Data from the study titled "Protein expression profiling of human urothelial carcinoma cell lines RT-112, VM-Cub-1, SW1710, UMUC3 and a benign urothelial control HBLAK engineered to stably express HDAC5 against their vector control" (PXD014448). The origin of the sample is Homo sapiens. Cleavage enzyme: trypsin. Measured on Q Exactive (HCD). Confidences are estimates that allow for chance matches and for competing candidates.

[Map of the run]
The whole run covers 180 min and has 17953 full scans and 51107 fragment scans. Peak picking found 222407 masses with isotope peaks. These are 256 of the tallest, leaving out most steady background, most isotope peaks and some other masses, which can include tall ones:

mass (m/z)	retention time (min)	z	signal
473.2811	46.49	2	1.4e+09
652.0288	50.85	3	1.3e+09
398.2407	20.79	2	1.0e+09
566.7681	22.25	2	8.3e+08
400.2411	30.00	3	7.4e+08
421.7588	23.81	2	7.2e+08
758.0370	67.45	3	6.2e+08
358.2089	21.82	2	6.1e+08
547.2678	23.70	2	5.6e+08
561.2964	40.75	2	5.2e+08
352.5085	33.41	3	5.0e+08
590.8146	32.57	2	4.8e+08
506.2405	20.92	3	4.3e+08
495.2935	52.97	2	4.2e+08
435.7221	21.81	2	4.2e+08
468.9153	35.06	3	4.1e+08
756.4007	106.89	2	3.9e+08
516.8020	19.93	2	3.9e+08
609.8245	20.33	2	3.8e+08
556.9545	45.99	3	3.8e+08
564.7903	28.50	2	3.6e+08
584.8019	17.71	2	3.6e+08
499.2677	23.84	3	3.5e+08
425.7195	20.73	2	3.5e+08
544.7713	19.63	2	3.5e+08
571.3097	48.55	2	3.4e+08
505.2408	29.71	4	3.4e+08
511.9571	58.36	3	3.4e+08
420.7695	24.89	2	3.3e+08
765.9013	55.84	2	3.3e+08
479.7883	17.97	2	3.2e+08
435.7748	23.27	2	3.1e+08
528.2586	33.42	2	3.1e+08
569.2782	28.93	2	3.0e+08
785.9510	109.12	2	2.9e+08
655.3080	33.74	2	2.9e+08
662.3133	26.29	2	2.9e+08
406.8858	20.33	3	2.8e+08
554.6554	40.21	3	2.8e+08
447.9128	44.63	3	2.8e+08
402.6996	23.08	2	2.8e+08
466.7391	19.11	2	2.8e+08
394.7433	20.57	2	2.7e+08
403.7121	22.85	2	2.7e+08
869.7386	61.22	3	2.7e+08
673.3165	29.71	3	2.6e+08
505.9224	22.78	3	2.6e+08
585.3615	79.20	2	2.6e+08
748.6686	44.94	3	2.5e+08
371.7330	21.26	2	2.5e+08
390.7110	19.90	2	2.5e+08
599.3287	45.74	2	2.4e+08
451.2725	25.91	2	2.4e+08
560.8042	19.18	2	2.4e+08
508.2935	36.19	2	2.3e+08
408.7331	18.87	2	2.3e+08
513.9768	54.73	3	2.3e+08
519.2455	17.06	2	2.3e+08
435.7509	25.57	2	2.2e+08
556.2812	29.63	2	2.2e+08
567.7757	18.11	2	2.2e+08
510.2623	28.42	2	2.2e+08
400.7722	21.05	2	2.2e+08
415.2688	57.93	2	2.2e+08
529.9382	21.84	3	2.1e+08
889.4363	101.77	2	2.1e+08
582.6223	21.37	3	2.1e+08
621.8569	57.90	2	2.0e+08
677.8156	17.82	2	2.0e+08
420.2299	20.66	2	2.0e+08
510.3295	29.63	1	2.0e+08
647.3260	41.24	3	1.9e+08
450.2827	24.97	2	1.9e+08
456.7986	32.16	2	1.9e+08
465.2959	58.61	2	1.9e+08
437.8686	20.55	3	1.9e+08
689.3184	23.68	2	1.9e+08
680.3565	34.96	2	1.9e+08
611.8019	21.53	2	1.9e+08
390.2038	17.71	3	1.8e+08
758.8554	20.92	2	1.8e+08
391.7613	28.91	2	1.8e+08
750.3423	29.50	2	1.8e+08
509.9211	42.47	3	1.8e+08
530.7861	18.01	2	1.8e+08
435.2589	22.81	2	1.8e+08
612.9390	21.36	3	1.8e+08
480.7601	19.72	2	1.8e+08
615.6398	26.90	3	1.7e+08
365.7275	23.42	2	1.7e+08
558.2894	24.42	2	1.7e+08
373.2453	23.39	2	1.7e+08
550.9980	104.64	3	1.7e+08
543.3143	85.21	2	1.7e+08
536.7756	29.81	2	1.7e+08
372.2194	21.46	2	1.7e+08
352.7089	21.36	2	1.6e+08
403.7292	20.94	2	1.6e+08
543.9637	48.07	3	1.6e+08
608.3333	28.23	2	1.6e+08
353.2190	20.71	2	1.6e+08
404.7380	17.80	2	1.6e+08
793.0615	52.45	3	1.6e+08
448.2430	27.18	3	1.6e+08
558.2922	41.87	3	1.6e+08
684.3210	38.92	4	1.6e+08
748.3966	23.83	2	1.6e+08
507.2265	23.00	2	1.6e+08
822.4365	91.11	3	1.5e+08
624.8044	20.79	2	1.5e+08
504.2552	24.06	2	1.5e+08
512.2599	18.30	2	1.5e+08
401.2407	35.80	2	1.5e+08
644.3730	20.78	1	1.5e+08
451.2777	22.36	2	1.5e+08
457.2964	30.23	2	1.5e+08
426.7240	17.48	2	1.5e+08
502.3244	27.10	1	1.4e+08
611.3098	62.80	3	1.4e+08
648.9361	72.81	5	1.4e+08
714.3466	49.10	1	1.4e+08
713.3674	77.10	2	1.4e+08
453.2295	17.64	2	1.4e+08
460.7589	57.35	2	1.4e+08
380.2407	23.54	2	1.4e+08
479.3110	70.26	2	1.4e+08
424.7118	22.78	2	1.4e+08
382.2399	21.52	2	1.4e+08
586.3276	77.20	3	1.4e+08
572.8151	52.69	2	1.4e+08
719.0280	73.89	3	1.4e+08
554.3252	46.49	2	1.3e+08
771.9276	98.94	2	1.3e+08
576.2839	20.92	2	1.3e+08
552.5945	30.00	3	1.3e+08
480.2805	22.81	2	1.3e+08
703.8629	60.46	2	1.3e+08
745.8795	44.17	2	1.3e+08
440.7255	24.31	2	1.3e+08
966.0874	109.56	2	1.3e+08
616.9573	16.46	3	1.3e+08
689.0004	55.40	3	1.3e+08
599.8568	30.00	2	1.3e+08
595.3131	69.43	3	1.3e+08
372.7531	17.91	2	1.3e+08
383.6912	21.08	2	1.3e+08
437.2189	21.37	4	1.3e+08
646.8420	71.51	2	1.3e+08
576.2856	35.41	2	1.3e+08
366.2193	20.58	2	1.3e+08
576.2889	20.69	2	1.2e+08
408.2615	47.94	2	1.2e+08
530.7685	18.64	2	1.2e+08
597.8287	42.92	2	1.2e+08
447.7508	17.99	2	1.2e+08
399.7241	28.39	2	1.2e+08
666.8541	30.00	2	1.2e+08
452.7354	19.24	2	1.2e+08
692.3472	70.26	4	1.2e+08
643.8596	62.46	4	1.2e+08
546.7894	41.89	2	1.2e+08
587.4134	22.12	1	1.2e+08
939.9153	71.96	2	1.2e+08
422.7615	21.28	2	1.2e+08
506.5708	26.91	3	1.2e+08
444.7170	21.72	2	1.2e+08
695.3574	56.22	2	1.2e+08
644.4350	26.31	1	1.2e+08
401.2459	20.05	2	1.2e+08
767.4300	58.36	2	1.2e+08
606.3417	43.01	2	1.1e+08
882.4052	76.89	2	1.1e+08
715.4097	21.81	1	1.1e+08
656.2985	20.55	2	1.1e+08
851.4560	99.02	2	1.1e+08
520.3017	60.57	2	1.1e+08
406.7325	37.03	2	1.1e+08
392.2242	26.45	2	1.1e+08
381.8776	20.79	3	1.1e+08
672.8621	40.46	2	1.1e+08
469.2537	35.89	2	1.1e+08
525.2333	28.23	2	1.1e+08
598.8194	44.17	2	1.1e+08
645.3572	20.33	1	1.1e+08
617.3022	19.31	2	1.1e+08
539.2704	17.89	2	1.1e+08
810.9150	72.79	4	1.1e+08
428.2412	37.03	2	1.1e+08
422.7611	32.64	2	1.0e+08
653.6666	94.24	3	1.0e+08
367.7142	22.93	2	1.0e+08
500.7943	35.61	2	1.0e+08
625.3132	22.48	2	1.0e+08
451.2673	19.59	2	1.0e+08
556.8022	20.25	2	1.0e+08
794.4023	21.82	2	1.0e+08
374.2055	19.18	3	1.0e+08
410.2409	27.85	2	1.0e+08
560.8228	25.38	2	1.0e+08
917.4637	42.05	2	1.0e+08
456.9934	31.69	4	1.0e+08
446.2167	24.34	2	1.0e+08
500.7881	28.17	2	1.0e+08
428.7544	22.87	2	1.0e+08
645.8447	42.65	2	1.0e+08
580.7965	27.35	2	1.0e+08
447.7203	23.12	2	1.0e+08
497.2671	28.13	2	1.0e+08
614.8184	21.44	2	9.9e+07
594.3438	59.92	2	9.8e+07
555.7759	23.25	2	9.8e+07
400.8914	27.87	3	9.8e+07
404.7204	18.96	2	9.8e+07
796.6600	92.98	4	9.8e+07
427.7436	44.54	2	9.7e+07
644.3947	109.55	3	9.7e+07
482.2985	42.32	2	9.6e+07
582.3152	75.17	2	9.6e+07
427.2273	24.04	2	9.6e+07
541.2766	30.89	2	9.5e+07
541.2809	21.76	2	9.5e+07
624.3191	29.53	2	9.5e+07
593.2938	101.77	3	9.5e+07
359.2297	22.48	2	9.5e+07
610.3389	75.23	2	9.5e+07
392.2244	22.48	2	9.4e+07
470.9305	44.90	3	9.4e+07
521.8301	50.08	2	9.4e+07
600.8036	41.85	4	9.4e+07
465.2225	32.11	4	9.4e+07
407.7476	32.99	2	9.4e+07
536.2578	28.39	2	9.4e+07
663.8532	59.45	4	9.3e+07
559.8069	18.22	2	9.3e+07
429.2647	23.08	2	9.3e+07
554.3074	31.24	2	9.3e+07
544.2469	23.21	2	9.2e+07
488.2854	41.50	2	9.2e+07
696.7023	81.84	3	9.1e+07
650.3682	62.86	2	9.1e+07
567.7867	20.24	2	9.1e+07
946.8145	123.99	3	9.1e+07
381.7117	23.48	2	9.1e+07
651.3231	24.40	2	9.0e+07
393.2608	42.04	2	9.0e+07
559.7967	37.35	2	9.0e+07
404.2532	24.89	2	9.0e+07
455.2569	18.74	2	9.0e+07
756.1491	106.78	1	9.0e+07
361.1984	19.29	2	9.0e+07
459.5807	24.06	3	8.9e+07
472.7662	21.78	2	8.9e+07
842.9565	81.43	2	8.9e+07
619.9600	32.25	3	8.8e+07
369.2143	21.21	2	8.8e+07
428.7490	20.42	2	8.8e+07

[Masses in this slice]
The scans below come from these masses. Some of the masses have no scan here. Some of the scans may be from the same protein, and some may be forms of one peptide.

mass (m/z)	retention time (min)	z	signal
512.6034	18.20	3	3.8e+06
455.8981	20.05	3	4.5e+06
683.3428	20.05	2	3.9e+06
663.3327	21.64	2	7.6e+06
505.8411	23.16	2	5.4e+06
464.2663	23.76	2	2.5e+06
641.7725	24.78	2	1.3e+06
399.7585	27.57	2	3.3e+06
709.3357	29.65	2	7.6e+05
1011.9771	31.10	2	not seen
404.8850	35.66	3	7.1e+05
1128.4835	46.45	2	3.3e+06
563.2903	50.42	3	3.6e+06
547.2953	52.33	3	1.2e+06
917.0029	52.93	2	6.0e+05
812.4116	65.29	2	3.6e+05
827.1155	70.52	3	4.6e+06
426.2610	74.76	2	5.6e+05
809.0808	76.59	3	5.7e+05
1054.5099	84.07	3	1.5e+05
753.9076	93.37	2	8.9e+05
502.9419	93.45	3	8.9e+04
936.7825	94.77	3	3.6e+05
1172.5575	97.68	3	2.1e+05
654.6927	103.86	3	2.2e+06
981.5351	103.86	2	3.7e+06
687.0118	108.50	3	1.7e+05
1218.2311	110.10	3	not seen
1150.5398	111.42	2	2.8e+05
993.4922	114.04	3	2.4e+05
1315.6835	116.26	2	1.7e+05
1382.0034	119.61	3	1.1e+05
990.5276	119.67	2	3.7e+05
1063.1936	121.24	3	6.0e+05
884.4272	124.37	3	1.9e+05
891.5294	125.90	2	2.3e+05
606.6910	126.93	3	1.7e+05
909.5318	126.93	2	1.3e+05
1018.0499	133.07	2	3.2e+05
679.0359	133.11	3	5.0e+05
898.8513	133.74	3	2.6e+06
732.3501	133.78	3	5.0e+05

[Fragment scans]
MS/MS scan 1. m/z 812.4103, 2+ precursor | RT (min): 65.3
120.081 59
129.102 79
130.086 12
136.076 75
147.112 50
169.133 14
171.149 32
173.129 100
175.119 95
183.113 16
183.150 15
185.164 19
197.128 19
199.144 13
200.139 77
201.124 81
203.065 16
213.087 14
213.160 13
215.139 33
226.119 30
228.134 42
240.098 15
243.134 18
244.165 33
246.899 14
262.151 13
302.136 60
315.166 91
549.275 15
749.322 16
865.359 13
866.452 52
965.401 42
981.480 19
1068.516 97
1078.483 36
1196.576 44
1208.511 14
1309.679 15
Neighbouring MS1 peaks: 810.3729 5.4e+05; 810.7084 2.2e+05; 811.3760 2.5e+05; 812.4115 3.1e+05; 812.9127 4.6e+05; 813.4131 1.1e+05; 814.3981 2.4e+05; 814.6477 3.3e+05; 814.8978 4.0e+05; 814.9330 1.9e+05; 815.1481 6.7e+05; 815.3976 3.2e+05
Candidates, best first:
1. TVNLQSDGFIC[Carbamidomethyl]TIR (confidence 0.99)
Source protein: Teneurin-3 (TENM3, Q9P273)
Ions assigned: y1 175.119, y4 549.275, y7 866.452, y8 981.480, y9 1068.516, y10 1196.576, b2 201.124, b3 315.166, b2-H2O 183.113, a2 173.129, TI-H2O internal 197.128, NL-CO internal 200.139, SD internal 203.065, TI internal 215.139, NL internal 228.134, imm. F 120.081

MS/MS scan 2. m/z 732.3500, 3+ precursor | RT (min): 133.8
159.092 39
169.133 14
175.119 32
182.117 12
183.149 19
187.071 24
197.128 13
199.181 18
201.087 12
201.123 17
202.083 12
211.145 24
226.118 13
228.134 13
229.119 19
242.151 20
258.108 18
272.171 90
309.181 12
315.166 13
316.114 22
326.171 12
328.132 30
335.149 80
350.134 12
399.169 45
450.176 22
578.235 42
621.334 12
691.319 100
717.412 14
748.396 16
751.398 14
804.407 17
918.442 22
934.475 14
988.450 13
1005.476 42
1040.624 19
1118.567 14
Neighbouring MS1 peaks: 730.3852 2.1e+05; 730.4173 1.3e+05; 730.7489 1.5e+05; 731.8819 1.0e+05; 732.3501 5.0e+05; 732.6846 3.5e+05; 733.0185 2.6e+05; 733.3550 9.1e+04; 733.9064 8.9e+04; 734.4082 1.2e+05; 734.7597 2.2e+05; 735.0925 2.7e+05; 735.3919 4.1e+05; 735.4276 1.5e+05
Candidates, best first:
1. ADAEDLLDSFLSNILQDC[Carbamidomethyl]R (confidence 0.99)
Source protein: MMS19 nucleotide excision repair protein homolog (MMS19, Q96T76)
Ions assigned: y1 175.119, y2 335.149, y3 450.176, y4 578.235, y5 691.319, y6 804.407, y7 918.442, y8 1005.476, y9 1118.567, b2 187.071, b3 258.108, y8-NH3 988.450, AE internal 201.087, LS internal 201.123, SN internal 202.083, NI internal 228.134, DL internal 229.119, LQ internal 242.151, LSN internal 315.166, DAE internal 316.114, DSF internal 350.134

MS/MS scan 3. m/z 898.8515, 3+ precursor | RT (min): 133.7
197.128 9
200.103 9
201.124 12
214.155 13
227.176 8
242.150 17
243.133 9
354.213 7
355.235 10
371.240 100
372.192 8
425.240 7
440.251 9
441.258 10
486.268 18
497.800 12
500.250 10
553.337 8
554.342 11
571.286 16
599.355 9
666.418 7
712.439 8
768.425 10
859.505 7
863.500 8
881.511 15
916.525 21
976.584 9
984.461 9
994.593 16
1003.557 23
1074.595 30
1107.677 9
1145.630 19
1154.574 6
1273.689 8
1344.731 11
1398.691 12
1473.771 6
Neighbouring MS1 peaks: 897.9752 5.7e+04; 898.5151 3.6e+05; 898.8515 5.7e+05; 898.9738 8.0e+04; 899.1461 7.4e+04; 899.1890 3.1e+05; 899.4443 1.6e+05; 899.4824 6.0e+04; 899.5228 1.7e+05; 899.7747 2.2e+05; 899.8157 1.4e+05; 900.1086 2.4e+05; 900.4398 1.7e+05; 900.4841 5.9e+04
Candidates, best first:
1. [Acetyl]-GRLDGKVIILTAAAQGIGQAAALAFAR (confidence 0.90)
2. QLLSPGTALILLEAQAASGFLLDPVR at M+1 (confidence 0.05)
Source protein: Dehydrogenase/reductase SDR family member 6 (BDH2, Q9BUT1)
Ions assigned (first sequence): y12 1145.630, y13 1273.689, y14 1344.731, b7 768.425, b8 881.511, b8++ 441.258, b9 994.593, b9++ 497.800, b10 1107.677, b10++ 554.342, b8-H2O 863.500, b9-H2O 976.584

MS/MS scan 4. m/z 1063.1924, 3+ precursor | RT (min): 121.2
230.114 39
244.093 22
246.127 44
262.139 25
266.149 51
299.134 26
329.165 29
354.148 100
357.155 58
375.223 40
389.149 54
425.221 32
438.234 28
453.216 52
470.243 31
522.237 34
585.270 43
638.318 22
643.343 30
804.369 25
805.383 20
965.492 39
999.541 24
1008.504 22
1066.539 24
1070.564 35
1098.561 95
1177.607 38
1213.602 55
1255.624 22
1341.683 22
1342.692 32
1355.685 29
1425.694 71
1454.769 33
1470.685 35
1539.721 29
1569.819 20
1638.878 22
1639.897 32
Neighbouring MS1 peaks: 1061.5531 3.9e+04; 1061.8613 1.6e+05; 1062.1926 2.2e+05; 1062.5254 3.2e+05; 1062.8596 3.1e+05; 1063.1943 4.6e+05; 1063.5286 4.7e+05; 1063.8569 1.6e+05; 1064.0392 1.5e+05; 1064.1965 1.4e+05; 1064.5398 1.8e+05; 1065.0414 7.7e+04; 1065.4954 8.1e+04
Candidates, best first:
1. TQSINVLSGVWVAYENPDFTGEQYILDK at M+1 (confidence 0.85)
Source protein: Beta/gamma crystallin domain-containing protein 1 (CRYBG1, Q9Y4K1)
Ions assigned: y2 262.139, y3 375.223, y8 965.492, y9 1066.539, y10 1213.602, y12 1425.694, y13 1539.721, b2 230.114, b6 643.343, b10 999.541, b3-H2O 299.134

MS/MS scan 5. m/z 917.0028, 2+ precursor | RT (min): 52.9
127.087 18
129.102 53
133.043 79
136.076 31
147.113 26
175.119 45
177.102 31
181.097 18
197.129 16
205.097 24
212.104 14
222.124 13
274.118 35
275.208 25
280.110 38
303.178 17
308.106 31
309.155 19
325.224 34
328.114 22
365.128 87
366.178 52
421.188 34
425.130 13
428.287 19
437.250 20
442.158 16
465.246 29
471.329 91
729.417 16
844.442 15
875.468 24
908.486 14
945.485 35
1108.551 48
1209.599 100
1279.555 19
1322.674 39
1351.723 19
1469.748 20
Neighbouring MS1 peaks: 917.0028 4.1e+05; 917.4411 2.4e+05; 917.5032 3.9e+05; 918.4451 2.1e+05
Candidates, best first: no peptide assigned
Seems to contain ions of: GFC[Carbamidomethyl]FITYTDEEPVKK/2 at m/z 917.44, with y1 147.113, b2 205.097, y2 275.208, b3 365.128, y4 471.329, y6 729.417, y7 844.442, y8 945.485, y9 1108.551, y10 1209.599, y12 1469.748

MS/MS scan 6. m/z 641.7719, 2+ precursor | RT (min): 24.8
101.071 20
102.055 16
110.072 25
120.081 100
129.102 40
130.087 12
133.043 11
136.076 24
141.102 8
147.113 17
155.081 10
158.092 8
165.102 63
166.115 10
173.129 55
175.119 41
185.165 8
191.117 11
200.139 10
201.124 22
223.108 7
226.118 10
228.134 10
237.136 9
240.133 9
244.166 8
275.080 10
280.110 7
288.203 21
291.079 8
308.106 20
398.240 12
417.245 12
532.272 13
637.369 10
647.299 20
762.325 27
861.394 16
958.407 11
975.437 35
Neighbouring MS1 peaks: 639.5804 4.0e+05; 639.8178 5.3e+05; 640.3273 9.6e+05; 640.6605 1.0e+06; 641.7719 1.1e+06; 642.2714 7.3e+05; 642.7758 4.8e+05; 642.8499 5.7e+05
Candidates, best first:
1. FC[Carbamidomethyl]NVDDDELR (confidence 0.99)
Source protein: Cullin-associated NEDD8-dissociated protein 1 (CAND1, Q86VP6)
Ions assigned: y1 175.119, y2 288.203, y3 417.245, y4 532.272, y5 647.299, y6 762.325, y7 861.394, y8 975.437, b2 308.106, y1-NH3 158.092, y8-NH3 958.407, a2 280.110, C[Carbamidomethyl]N internal 275.080, imm. E 102.055, imm. F 120.081, imm. C(cam) 133.043

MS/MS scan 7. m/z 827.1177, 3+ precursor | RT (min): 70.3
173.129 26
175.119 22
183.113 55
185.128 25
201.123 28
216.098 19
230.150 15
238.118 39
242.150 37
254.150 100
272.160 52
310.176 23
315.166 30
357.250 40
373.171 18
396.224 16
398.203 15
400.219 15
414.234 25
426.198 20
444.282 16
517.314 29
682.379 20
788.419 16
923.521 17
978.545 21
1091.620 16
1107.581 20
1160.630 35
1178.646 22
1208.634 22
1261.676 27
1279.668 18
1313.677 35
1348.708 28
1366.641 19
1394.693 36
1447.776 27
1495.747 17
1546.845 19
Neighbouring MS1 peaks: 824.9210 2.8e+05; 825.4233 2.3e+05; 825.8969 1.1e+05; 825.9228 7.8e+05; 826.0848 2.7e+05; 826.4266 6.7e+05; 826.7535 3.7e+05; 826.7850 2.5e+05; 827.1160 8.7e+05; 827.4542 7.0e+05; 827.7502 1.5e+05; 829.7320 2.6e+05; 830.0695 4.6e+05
Candidates, best first:
1. NLIN[Deamidated]QTTAKATLTQM[Oxidation]LNVIFAR at M+1 (confidence 0.20)
2. N[Deamidated]LINQTTAKATLTQM[Oxidation]LNVIFAR at M+1 (confidence 0.10)
3. LASTQQSLAEKEAHLANLRIER at M+1 (confidence 0.10)
4. NLINQ[Deamidated]TTAKATLTQM[Oxidation]LNVIFAR at M+1 (confidence 0.05)
Source protein: Brefeldin A-inhibited guanine nucleotide-exchange protein 1 (ARFGEF1, Q9Y6D6), if the peptide is right
Ions assigned (first sequence): y1 175.119, y9 1107.581, y10 1208.634

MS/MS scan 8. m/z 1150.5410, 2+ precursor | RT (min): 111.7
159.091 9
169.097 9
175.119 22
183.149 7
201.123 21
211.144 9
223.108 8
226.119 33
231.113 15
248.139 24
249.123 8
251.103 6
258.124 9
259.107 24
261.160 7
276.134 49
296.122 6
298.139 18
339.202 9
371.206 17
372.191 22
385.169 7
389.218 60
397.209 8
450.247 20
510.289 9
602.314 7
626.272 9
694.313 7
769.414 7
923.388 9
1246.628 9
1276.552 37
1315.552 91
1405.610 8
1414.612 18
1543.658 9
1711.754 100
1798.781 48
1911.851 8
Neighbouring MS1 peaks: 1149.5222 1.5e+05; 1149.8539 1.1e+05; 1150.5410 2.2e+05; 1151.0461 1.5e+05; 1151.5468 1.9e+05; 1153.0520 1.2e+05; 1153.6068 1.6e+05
Candidates, best first:
1. QFLLSPAEVPNWYEFSGC[Carbamidomethyl]R (confidence 0.99)
Source protein: Beta/gamma crystallin domain-containing protein 1 (CRYBG1, Q9Y4K1)
Ions assigned: y1 175.119, y5 626.272, y10 1315.552, y11 1414.612, y12 1543.658, y14 1711.754, y15 1798.781, b2 276.134, b3 389.218, b2-H2O 258.124, b2-NH3 259.107, b3-H2O 371.206, b3-NH3 372.191, a2 248.139, PA internal 169.097, LS internal 201.123, FL internal 261.160, PAE internal 298.139, SPAE internal 385.169, PAEV internal 397.209, imm. W 159.091

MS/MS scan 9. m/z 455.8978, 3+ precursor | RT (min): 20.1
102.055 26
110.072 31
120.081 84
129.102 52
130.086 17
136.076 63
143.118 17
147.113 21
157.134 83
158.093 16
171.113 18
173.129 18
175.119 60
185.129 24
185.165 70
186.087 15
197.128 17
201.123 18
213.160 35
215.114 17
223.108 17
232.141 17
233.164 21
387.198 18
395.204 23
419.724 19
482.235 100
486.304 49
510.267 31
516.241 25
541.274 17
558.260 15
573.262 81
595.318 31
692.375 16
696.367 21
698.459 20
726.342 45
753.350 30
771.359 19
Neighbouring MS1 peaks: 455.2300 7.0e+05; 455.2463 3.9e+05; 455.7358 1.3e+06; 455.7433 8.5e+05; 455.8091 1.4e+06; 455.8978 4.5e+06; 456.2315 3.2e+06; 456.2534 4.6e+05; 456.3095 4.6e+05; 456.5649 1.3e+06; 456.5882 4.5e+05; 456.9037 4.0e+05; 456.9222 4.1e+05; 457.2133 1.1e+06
Candidates, best first:
1. RTEEGPTLSYGR (confidence 0.99)
Source protein: Matrin-3 (MATR3, P43243)
Ions assigned: y1 175.119, y2 232.141, y3 395.204, y4 482.235, y5 595.318, y6 696.367, b3 387.198, b4 516.241, b5 573.262, b7 771.359, y1-NH3 158.093, y2-NH3 215.114, b7-H2O 753.350, imm. E 102.055, imm. Y 136.076

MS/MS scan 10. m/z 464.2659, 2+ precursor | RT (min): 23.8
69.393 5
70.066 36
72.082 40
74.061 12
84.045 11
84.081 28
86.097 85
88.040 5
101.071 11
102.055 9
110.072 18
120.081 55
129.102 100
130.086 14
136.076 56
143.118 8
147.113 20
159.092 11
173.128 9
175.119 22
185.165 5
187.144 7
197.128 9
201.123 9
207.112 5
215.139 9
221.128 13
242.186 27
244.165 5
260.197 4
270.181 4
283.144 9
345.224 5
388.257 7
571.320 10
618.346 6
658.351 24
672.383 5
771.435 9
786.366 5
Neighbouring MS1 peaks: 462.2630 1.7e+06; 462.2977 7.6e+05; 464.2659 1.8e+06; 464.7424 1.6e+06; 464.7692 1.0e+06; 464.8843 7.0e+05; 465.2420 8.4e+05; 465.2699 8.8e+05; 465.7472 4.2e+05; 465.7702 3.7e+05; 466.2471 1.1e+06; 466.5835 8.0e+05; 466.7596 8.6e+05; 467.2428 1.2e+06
Candidates, best first:
1. [Carbamidomethyl]-VLSPEAVR (confidence 0.70)
Source protein: Glutaminase kidney isoform, mitochondrial (GLS, O94925), if the peptide is right
Ions assigned: y1 175.119, y3 345.224, y5 571.320, y6 658.351, y7 771.435, b2 270.181, a1 129.102, a2 242.186, LS-CO internal 173.128, LS internal 201.123, imm. P 70.066, imm. V 72.082, imm. E-H2O 84.045, imm. L/I 86.097, imm. E 102.055

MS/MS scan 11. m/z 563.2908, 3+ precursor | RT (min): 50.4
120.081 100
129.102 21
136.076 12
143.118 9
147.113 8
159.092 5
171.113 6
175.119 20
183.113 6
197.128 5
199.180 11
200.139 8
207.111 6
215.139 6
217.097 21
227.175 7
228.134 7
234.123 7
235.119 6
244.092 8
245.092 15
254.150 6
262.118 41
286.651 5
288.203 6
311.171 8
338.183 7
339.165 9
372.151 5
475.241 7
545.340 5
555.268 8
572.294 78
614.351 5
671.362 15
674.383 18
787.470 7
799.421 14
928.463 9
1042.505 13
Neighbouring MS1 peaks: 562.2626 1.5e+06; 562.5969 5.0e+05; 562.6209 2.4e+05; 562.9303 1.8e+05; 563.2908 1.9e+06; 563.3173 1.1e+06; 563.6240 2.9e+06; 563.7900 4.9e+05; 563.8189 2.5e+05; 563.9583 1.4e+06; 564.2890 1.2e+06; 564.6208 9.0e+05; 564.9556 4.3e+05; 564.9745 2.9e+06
Candidates, best first:
1. FNLTGLNEQVPHYR (confidence 0.99)
Source protein: Casein kinase II subunit beta (CSNK2B, P67870)
Ions assigned: y1 175.119, y2 338.183, y3 475.241, y4 572.294, y4++ 286.651, y5 671.362, y6 799.421, y7 928.463, y8 1042.505, b2 262.118, y4-NH3 555.268, b2-NH3 245.092, a2 234.123, GL-CO internal 143.118, GL internal 171.113, VP internal 197.128, NL-CO internal 200.139, LT internal 215.139, NL internal 228.134, PH internal 235.119, NE internal 244.092, NEQ internal 372.151, imm. F 120.081, imm. Y 136.076

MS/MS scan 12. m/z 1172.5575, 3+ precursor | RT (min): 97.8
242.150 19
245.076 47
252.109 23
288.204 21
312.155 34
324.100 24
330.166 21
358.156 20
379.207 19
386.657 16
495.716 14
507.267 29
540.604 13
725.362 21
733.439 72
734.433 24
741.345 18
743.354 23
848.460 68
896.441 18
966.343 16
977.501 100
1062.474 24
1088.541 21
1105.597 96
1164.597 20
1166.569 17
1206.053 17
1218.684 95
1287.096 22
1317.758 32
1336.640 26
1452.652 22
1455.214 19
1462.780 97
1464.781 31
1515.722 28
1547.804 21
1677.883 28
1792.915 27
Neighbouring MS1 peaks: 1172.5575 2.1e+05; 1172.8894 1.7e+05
Candidates, best first:
1. EDIQKETVYC[Carbamidomethyl]LN[Deamidated]DDDETEVLKEDIIQGFR (confidence 0.65)
2. EDIQKETVYC[Carbamidomethyl]LNDDDETEVLKEDIIQGFR at M+1 (confidence 0.20)
Source protein: X-ray repair cross-complementing protein 5 (XRCC5, P13010)
Ions assigned (first sequence): y3 379.207, y4 507.267, y6 733.439, y7 848.460, y8 977.501, y9 1105.597, y10 1218.684, y11 1317.758, y21++ 1287.096, y22++ 1336.640, y25++ 1515.722, b2 245.076, b3 358.156, b6 743.354, b9-H2O 1088.541, a3 330.166, parent-H2O+++ 1166.569, IQ internal 242.150, YC[Carbamidomethyl] internal 324.100

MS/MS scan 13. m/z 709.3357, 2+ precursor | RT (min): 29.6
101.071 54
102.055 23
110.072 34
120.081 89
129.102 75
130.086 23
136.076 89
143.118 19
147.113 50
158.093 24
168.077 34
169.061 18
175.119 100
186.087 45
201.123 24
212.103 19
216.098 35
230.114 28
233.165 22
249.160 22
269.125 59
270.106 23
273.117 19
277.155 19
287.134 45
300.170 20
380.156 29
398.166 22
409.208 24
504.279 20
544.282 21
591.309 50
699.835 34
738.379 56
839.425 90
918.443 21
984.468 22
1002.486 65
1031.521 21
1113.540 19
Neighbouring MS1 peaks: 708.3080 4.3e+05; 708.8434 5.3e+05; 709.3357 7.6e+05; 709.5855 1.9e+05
Candidates, best first:
1. QGTQ[Deamidated]YTFSSIER (confidence 0.80)
2. QGTQYTFSSIER at M+1 (confidence 0.20)
Source protein: FACT complex subunit SSRP1 (SSRP1, Q08945)
Ions assigned (first sequence): y1 175.119, y4 504.279, y5 591.309, y6 738.379, y7 839.425, y8 1002.486, b2 186.087, b3 287.134, b2-H2O 168.077, b2-NH3 169.061, b3-H2O 269.125, b3-NH3 270.106, b4-H2O 398.166, a1 101.071, a2 158.093, SI internal 201.123, imm. E 102.055, imm. F 120.081, imm. Y 136.076

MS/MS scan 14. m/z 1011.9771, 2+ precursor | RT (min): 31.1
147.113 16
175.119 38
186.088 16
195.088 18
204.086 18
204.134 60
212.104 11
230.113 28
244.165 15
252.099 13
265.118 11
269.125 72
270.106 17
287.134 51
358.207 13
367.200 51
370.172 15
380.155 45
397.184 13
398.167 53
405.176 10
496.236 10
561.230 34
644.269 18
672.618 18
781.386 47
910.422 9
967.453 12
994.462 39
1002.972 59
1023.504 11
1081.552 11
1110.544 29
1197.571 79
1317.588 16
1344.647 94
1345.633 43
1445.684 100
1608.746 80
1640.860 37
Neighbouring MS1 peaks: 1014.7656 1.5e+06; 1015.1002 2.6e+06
Candidates, best first:
1. QGTQYTFSSIEREEYGK (confidence 0.99)
Source protein: FACT complex subunit SSRP1 (SSRP1, Q08945)
Ions assigned: y1 147.113, y2 204.134, y3 367.200, y4 496.236, y6 781.386, y7 910.422, y8 1023.504, y9 1110.544, y10 1197.571, y11 1344.647, y12 1445.684, y13 1608.746, b2 186.088, b3 287.134, b3-H2O 269.125, b3-NH3 270.106, b4-H2O 397.184, b4-NH3 398.167, b5-NH3 561.230, parent-H2O++ 1002.972, TQ-H2O internal 212.104, TQ internal 230.113, YT internal 265.118

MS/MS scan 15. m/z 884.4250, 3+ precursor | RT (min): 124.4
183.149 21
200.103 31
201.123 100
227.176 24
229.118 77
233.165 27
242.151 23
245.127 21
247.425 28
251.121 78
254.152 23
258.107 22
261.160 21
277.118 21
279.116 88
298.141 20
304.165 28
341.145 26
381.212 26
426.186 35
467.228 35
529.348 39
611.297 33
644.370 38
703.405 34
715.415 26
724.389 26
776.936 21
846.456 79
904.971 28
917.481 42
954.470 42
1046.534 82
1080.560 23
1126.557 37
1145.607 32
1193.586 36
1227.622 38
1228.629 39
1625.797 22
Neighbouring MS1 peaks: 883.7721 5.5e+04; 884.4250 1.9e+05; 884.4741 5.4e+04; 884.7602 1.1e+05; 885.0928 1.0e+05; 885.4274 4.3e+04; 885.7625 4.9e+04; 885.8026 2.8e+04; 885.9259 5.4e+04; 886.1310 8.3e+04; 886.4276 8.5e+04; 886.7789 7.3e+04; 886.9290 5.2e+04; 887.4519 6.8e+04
Candidates, best first:
1. SINDYNTWFLGVDTATEITESFK (confidence 0.90)
Source protein: Intermembrane lipid transfer protein VPS13C (VPS13C, Q709C8)
Ions assigned: y3 381.212, y5 611.297, y6 724.389, y8 954.470, y10 1126.557, b2 201.123, b3-NH3 298.141

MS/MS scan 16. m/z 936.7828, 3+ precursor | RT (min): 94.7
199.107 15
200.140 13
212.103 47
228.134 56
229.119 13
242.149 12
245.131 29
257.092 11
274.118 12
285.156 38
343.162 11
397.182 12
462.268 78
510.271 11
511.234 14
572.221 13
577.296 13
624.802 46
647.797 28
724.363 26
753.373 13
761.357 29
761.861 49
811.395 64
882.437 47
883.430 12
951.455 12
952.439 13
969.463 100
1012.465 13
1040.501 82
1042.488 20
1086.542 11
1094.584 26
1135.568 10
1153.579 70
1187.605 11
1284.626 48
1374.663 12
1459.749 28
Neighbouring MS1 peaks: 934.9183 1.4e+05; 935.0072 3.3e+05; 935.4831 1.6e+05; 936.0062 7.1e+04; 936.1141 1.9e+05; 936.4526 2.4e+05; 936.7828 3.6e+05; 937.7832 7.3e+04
Candidates, best first:
1. WSPTGPATSNPNSNIMLASASFDSTVR (confidence 0.90)
Source protein: F-box-like/WD repeat-containing protein TBL1X (TBL1X, O60907)
Ions assigned: y4 462.268, y5 577.296, y6 724.363, y7 811.395, y8 882.437, y9 969.463, y10 1040.501, y11 1153.579, y12 1284.626, b2 274.118, y9-H2O 951.455, y9-NH3 952.439, y11-H2O 1135.568, b5-H2O 511.234, PT internal 199.107, NI-CO internal 200.140, NP internal 212.103, NI internal 228.134, IM internal 245.131, SPTG internal 343.162

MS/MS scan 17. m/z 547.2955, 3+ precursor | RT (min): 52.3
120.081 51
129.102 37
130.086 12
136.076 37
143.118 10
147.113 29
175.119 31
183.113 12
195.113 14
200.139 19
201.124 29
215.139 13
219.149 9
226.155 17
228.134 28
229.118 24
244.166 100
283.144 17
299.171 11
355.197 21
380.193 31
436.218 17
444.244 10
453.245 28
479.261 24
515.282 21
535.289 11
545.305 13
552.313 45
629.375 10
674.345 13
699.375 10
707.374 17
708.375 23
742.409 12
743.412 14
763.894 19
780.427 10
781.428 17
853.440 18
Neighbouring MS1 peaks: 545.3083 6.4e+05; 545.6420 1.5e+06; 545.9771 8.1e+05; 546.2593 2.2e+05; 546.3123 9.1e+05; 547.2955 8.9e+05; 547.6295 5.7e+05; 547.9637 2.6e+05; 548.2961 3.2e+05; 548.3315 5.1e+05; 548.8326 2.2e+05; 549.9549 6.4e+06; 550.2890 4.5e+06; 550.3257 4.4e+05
Candidates, best first:
1. IEDRLPELEQLER (confidence 0.99)
Source protein: U3 small nucleolar RNA-associated protein 6 homolog (UTP6, Q9NYH9)
Ions assigned: y1 175.119, y4 545.305, y5 674.345, y11++ 699.375, y12++ 763.894, b7 853.440, b6-NH3 707.374, a2 215.139

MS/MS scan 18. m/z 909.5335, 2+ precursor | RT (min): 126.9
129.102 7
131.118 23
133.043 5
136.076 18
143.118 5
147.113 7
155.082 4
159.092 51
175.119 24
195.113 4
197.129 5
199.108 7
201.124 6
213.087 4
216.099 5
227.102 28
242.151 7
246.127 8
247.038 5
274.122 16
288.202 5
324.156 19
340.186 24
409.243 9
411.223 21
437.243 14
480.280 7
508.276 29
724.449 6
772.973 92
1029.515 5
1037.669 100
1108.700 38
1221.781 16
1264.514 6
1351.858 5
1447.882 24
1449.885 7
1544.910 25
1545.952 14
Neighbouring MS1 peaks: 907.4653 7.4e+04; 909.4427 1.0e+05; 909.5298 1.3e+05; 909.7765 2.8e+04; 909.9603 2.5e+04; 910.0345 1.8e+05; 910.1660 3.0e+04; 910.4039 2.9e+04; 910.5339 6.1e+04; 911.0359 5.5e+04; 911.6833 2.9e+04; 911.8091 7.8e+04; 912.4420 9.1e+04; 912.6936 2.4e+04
Candidates, best first:
1. LC[Carbamidomethyl]PPELAPAELLLLLR (confidence 0.90)
Source protein: BLOC-2 complex member HPS6 (HPS6, Q86YV9)
Ions assigned: y1 175.119, y2 288.202, y9 1037.669, y10 1108.700, y11 1221.781, y13 1447.882, y13++ 724.449, y14 1544.910, y14++ 772.973, b2 274.122, a2 246.127, PP internal 195.113, PE-CO internal 199.108, PE internal 227.102, PPE internal 324.156, PEL internal 340.186, PELA internal 411.223, PPELA internal 508.276, imm. C(cam) 133.043

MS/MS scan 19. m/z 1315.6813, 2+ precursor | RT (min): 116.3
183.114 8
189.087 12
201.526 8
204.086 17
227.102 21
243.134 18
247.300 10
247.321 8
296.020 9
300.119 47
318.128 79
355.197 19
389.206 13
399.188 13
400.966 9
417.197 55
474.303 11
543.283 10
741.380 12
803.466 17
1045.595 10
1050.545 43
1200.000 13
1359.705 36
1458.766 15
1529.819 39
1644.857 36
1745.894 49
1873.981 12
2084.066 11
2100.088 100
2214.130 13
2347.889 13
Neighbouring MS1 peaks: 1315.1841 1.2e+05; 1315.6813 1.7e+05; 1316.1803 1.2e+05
Candidates, best first:
1. STEVLPEKTDAVNEALESLESVLR at M+1 (confidence 0.99)
Source protein: Utrophin (UTRN, P46939)
Ions assigned: y4 474.303, y7 803.466, y9 1045.595, y12 1359.705, y13 1458.766, y14 1529.819, y15 1644.857, y16 1745.894, y17 1873.981, y19 2100.088, y19++ 1050.545, b2 189.087, b3 318.128, b4 417.197, b3-H2O 300.119, b4-H2O 399.188, a4 389.206, PE internal 227.102, LE internal 243.134, PEK internal 355.197

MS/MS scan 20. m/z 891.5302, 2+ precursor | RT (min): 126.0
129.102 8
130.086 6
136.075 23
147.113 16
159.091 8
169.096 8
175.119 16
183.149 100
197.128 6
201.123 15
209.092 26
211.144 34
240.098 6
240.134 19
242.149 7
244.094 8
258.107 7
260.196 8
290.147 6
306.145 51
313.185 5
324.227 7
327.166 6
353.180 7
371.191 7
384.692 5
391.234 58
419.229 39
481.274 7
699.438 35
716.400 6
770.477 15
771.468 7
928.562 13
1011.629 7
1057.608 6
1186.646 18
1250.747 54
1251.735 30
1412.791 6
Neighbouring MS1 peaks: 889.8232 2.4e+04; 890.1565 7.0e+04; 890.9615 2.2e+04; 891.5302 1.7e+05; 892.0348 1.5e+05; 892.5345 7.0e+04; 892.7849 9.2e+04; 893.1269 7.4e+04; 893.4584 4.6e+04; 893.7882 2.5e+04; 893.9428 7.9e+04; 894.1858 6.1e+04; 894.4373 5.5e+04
Candidates, best first:
1. [Gln->pyro-Glu]-QPPLLPAALQAPTQILK (confidence 0.99)
Source protein: Leucine-rich repeat and WD repeat-containing protein 1 (LRWD1, Q9UFC0)
Ions assigned: y1 147.113, y2 260.196, y6 699.438, y7 770.477, y12 1250.747, b2 209.092, b3 306.145, b4 419.229, y1-H2O 129.102, y1-NH3 130.086, a4 391.234, PAA internal 240.134, ALQ internal 313.185, PLL internal 324.227, PTQ internal 327.166, PAALQ internal 481.274

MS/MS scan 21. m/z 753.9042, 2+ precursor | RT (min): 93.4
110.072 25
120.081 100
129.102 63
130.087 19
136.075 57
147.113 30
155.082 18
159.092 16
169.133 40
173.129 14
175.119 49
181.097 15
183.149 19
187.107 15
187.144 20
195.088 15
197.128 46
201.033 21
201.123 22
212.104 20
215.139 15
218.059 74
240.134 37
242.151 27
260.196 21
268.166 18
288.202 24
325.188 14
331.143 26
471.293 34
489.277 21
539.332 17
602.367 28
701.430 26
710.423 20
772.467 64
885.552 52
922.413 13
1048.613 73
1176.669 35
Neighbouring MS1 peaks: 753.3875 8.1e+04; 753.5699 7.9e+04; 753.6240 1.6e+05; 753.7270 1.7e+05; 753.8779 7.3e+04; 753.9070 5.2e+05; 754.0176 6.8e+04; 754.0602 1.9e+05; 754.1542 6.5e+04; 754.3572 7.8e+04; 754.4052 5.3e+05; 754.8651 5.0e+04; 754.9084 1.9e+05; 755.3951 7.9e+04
Candidates, best first:
1. GC[Carbamidomethyl]LQYLAVLNLSR (confidence 0.90)
Source protein: F-actin-uncapping protein LRRC16A (CARMIL1, Q5VZK9)
Ions assigned: y1 175.119, y4 489.277, y5 602.367, y6 701.430, y7 772.467, y8 885.552, y9 1048.613, y10 1176.669, b2 218.059, b3 331.143, LS-CO internal 173.129, LS internal 201.123, LQ internal 242.151, imm. Y 136.075

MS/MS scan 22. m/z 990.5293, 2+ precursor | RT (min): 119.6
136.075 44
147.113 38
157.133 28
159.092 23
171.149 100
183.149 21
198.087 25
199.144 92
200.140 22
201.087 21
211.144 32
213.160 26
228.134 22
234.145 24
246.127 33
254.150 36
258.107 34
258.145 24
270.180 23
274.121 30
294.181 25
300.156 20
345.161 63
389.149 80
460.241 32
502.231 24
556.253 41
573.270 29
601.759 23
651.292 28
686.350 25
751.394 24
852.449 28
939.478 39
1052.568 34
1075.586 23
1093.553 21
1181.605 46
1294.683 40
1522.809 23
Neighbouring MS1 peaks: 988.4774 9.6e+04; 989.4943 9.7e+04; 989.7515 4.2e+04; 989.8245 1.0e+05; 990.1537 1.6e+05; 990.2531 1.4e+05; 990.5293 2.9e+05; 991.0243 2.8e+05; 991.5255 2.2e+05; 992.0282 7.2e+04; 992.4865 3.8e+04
Candidates, best first:
1. ALC[Carbamidomethyl]LDLLELSTTNEIFK (confidence 0.90)
Source protein: Utrophin (UTRN, P46939)
Ions assigned: y1 147.113, y2 294.181, y6 751.394, y7 852.449, y8 939.478, y9 1052.568, y10 1181.605, y11 1294.683, y13 1522.809, b3 345.161, b5 573.270, b6 686.350, a2 157.133, C[Carbamidomethyl]LD internal 389.149, LC[Carbamidomethyl]LD internal 502.231

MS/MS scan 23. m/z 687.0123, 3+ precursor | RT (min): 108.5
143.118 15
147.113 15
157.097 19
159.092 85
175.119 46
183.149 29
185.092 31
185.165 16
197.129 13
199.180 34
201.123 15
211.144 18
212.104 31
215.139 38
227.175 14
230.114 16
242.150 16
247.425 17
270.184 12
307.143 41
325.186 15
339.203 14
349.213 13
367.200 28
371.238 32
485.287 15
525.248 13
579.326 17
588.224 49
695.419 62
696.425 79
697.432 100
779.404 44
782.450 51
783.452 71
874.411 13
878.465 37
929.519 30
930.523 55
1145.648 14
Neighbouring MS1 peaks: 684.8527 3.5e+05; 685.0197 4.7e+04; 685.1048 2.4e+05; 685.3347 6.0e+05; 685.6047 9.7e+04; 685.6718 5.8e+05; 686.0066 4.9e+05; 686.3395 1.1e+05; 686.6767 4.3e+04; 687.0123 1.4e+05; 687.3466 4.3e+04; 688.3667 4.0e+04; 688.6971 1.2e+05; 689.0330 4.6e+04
Candidates, best first:
1. WKDDVQLWLSYVAFC[Carbamidomethyl]K at M+1 (confidence 0.60)
Source protein: U3 small nucleolar RNA-associated protein 6 homolog (UTP6, Q9NYH9), if the peptide is right
Ions assigned: y1 147.113, y2 307.143, y4 525.248, y7 874.411, imm. W 159.092

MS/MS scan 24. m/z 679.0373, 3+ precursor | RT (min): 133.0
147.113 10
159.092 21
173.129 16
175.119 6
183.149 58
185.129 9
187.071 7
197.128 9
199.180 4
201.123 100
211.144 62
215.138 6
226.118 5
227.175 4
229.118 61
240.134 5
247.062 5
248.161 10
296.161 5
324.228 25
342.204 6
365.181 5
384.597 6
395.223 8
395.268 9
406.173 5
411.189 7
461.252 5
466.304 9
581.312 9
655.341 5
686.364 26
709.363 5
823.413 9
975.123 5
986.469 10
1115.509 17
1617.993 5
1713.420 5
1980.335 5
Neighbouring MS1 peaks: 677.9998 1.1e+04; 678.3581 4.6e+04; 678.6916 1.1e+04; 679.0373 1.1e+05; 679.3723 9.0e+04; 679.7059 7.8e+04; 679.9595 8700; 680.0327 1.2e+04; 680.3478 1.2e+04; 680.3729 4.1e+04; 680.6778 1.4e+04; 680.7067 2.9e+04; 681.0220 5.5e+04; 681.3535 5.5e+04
Candidates, best first:
1. DLIPIIAALEYNQWFTK (confidence 0.99)
Source protein: F-actin-uncapping protein LRRC16A (CARMIL1, Q5VZK9)
Ions assigned: y1 147.113, y2 248.161, y3 395.223, y4 581.312, y5 709.363, y6 823.413, y7 986.469, y8 1115.509, b2 229.118, b3 342.204, a2 201.123, IP-CO internal 183.149, IA internal 185.129, LI-CO internal 199.180, IP internal 211.144, LI internal 227.175, LIP internal 324.228, PIIA internal 395.268, YNQ internal 406.173, PIIAA internal 466.304, imm. W 159.092

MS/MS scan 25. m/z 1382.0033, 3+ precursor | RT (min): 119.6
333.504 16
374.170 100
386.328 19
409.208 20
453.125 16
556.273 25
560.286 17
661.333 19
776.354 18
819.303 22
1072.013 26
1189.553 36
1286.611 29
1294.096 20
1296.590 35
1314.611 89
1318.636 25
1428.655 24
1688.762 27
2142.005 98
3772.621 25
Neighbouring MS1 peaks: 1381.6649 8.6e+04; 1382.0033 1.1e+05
Candidates, best first:
1. DLDQDGDKQLSVPEFISLPVGTVENQQGQDIDDNWVK at M+2 (confidence 0.60)
Source protein: 45 kDa calcium-binding protein (SDF4, Q9BRK5), if the peptide is right
Ions assigned: y5 661.333, y6 776.354, y10 1189.553, y14 1688.762, y19 2142.005, b12 1314.611, y12-NH3 1428.655, b12-H2O 1296.590, PEF internal 374.170

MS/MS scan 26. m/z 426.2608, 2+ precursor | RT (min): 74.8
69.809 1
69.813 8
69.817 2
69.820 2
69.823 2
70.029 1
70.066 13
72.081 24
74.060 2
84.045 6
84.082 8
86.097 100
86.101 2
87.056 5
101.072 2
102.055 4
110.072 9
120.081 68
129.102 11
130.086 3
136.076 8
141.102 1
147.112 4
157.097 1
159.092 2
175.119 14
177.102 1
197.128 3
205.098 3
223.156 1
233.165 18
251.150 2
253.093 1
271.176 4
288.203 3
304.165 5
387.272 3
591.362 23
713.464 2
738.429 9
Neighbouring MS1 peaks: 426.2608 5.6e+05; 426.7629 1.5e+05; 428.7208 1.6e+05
Candidates, best first:
1. LFGFVLR (confidence 0.99)
Source protein: DCC-interacting protein 13-alpha (APPL1, Q9UKG1)
Ions assigned: y1 175.119, y2 288.203, y3 387.272, y5 591.362, y6 738.429, y2-NH3 271.176, a2 233.165, FG-CO internal 177.102, FG internal 205.098, GFV internal 304.165, imm. V 72.081, imm. L/I 86.097, imm. F 120.081

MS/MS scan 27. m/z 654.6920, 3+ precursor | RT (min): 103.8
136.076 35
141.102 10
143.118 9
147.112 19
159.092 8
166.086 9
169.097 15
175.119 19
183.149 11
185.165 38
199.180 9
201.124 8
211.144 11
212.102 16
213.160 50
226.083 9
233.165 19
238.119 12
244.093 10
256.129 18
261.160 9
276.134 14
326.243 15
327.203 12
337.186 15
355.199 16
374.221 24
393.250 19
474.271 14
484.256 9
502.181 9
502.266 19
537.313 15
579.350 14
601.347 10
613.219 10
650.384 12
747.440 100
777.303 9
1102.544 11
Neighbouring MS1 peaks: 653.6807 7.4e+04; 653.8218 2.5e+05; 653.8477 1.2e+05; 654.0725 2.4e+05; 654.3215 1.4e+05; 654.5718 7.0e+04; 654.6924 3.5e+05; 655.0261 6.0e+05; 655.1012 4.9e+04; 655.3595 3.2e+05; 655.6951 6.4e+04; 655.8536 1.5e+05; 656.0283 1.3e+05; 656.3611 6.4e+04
Candidates, best first:
1. VLIFQEENEIPASVFVK (confidence 0.99)
Source protein: Caveolae-associated protein 2 (CAVIN2, O95810)
Ions assigned: y1 147.112, y3 393.250, y5 579.350, y6 650.384, y7 747.440, y7++ 374.221, b2 213.160, b3 326.243, b9 1102.544, a2 185.165, PA-CO internal 141.102, PA internal 169.097, IP-CO internal 183.149, IP internal 211.144, EN-H2O internal 226.083, IF-CO internal 233.165, PAS-H2O internal 238.119, EN internal 244.093, PAS internal 256.129, IF internal 261.160, FQ internal 276.134, PASV internal 355.199, EENE internal 502.181, PASVF internal 502.266

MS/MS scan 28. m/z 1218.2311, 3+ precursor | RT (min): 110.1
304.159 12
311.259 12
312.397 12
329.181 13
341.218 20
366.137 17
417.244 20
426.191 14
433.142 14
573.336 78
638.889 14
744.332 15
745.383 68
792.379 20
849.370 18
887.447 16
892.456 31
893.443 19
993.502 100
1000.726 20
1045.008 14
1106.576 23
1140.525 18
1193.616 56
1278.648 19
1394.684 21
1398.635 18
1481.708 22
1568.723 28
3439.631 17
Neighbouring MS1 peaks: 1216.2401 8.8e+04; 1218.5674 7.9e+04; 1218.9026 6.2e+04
Candidates, best first:
1. ADEC[Carbamidomethyl]STWIFHGSYSILNTSSSNSLTFGDGVLER at M+2 (confidence 0.85)
2. ADEC[Carbamidomethyl]STWIFHGSYSILN[Deamidated]TSSSNSLTFGDGVLER at M+1 (confidence 0.05)
Source protein: Ubiquitin-associated and SH3 domain-containing protein B (UBASH3B, Q8TF42)
Ions assigned (first sequence): y2 304.159, y3 417.244, y5 573.336, y7 745.383, y8 892.456, y9 993.502, y10 1106.576, y11 1193.616, y13 1394.684, y14 1481.708, LNT internal 329.181, ILN internal 341.218

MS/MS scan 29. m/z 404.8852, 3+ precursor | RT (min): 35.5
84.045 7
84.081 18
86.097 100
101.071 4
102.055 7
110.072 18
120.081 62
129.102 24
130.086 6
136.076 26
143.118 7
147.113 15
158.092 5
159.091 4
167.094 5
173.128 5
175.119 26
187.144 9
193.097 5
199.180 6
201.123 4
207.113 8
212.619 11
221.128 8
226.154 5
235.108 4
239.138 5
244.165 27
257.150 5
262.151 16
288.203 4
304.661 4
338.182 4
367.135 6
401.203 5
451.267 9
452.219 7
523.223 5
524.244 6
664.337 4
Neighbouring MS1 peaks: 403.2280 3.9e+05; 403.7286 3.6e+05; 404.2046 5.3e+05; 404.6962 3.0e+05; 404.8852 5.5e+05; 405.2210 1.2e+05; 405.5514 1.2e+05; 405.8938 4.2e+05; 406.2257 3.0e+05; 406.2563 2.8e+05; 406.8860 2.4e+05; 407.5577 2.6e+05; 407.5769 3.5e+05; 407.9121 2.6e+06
Candidates, best first:
1. SIEASVDVPAPK (confidence 0.65)
Source protein: Protein AHNAK2 (AHNAK2, Q8IVF2), if the peptide is right
Ions assigned: y1 147.113, y2 244.165, y10+++ 338.182, b2 201.123, b4 401.203, y1-H2O 129.102, y1-NH3 130.086, y2-H2O 226.154, a2 173.128, imm. E-H2O 84.045, imm. K-NH3 84.081, imm. L/I 86.097, imm. E 102.055

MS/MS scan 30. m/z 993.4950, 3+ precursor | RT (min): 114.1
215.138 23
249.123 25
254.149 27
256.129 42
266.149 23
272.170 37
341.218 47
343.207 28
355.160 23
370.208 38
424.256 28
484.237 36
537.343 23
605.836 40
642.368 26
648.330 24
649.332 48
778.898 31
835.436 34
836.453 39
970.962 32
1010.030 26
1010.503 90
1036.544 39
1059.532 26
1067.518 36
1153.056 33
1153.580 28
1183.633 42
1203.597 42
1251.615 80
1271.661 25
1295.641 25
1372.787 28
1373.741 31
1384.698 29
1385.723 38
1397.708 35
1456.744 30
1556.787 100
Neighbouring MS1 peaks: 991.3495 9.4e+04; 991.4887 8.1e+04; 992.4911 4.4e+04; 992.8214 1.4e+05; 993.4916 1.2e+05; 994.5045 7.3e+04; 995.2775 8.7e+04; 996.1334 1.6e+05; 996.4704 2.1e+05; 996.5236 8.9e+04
Candidates, best first: no reliable match

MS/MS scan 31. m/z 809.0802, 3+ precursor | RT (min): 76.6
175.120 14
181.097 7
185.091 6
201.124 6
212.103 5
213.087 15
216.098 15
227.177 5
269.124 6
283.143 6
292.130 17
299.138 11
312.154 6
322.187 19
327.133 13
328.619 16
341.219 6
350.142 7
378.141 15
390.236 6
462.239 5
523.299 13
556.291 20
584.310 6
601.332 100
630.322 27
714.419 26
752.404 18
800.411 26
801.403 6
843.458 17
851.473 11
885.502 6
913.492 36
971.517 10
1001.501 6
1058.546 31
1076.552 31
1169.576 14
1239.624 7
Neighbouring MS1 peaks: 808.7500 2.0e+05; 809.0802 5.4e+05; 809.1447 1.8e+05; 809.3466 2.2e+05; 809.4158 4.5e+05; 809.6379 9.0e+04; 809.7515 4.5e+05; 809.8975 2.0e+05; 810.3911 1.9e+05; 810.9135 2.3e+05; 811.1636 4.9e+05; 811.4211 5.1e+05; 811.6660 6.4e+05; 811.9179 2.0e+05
Candidates, best first:
1. LAHFSPFLYYQSQELPNGSVK (confidence 0.99)
Source protein: Na(+)/H(+) exchange regulatory cofactor NHE-RF3 (PDZK1, Q5T2W1) (or a close relative)
Ions assigned: y4 390.236, y6 601.332, y7 714.419, y8 843.458, y9 971.517, y10 1058.546, b3 322.187, b5 556.291, b7 800.411, b8 913.492, b9 1076.552, b10 1239.624, y6-NH3 584.310, y11-NH3 1169.576, a8 885.502, SP internal 185.091, PN internal 212.103, QS internal 216.098, PNG internal 269.124, YQ internal 292.130, YY-CO internal 299.138, YY internal 327.133

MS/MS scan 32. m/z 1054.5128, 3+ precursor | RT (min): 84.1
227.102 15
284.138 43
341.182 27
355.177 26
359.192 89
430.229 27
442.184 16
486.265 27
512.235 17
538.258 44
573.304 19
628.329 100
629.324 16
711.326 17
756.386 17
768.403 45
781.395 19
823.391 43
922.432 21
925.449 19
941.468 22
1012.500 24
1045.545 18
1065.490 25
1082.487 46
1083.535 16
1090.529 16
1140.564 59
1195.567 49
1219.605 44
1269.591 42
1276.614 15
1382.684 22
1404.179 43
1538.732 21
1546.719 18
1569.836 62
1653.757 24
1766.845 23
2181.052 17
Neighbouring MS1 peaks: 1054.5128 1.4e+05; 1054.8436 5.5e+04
Candidates, best first:
1. APWPELGDAQPNPDKYLEGAAGQQPTAPDK (confidence 0.90)
Source protein: Sodium-dependent phosphate transport protein 2B (SLC34A2, O95436)
Ions assigned: y3 359.192, y4 430.229, y6 628.329, y7 756.386, y9 941.468, y10 1012.500, y11 1083.535, y12 1140.564, y13 1269.591, y14 1382.684, y27++ 1404.179, b3 355.177, b10 1065.490, b12 1276.614, y3-H2O 341.182, PE internal 227.102, PW internal 284.138, PELGD internal 512.235

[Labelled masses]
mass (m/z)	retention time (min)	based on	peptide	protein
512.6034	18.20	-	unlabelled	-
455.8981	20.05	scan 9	RTEEGPTLSYGR	MATR3
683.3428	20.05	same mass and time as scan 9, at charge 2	RTEEGPTLSYGR	MATR3
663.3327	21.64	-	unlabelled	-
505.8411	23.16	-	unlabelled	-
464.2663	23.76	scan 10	[Carbamidomethyl]-VLSPEAVR (uncertain)	GLS, if the peptide is right
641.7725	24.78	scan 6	FC[Carbamidomethyl]NVDDDELR	CAND1
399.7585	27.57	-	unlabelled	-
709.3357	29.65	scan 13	QGTQ[Deamidated]YTFSSIER (uncertain)	SSRP1
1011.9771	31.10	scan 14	QGTQYTFSSIEREEYGK	SSRP1
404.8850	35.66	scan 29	SIEASVDVPAPK (uncertain)	AHNAK2, if the peptide is right
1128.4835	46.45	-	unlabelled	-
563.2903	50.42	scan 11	FNLTGLNEQVPHYR	CSNK2B
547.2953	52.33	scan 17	IEDRLPELEQLER	UTP6
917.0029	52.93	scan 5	unlabelled	-
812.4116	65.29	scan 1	TVNLQSDGFIC[Carbamidomethyl]TIR	TENM3
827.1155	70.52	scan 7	NLIN[Deamidated]QTTAKATLTQM[Oxidation]LNVIFAR at M+1 (only a guess)	ARFGEF1, if the peptide is right
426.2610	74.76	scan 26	LFGFVLR	APPL1
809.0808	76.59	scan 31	LAHFSPFLYYQSQELPNGSVK	PDZK1 (or a close relative)
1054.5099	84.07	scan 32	APWPELGDAQPNPDKYLEGAAGQQPTAPDK	SLC34A2
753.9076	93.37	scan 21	GC[Carbamidomethyl]LQYLAVLNLSR	CARMIL1
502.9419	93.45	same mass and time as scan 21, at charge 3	GC[Carbamidomethyl]LQYLAVLNLSR	CARMIL1
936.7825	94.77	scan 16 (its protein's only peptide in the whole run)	WSPTGPATSNPNSNIMLASASFDSTVR	TBL1X (rests on one peptide)
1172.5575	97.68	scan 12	EDIQKETVYC[Carbamidomethyl]LN[Deamidated]DDDETEVLKEDIIQGFR (uncertain)	XRCC5
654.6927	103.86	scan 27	VLIFQEENEIPASVFVK	CAVIN2
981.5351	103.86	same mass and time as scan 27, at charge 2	VLIFQEENEIPASVFVK	CAVIN2
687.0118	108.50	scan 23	WKDDVQLWLSYVAFC[Carbamidomethyl]K at M+1 (uncertain)	UTP6, if the peptide is right
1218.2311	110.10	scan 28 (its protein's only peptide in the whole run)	ADEC[Carbamidomethyl]STWIFHGSYSILNTSSSNSLTFGDGVLER at M+2	UBASH3B (rests on one peptide)
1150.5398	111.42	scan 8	QFLLSPAEVPNWYEFSGC[Carbamidomethyl]R	CRYBG1
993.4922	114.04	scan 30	unlabelled	-
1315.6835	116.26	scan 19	STEVLPEKTDAVNEALESLESVLR at M+1	UTRN
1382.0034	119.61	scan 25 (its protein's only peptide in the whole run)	DLDQDGDKQLSVPEFISLPVGTVENQQGQDIDDNWVK at M+2 (uncertain)	SDF4, if the peptide is right (rests on one peptide)
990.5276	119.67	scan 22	ALC[Carbamidomethyl]LDLLELSTTNEIFK	UTRN
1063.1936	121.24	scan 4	TQSINVLSGVWVAYENPDFTGEQYILDK at M+1	CRYBG1
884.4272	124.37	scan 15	SINDYNTWFLGVDTATEITESFK	VPS13C
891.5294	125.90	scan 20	[Gln->pyro-Glu]-QPPLLPAALQAPTQILK	LRWD1
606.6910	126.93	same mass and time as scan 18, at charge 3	LC[Carbamidomethyl]PPELAPAELLLLLR	HPS6
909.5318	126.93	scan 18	LC[Carbamidomethyl]PPELAPAELLLLLR	HPS6
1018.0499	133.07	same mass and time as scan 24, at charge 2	DLIPIIAALEYNQWFTK	CARMIL1
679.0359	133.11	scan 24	DLIPIIAALEYNQWFTK	CARMIL1
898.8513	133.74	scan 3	[Acetyl]-GRLDGKVIILTAAAQGIGQAAALAFAR	BDH2
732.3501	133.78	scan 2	ADAEDLLDSFLSNILQDC[Carbamidomethyl]R	MMS19

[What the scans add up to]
- Scans 4 and 8: 2 peptides of Beta/gamma crystallin domain-containing protein 1 (CRYBG1, Q9Y4K1). These scans cover residues 1762-1789 and 1965-1983 of its 2131 residues.
- Scans 13 and 14: 2 peptides of FACT complex subunit SSRP1 (SSRP1, Q08945). These scans cover residues 397-413 of its 709 residues.
- Scans 19 and 22: 2 peptides of Utrophin (UTRN, P46939). These scans cover residues 1258-1281 and 2875-2891 of its 3433 residues.
- Scans 21 and 24: 2 peptides of F-actin-uncapping protein LRRC16A (CARMIL1, Q5VZK9). These scans cover residues 206-222 and 389-401 of its 1371 residues.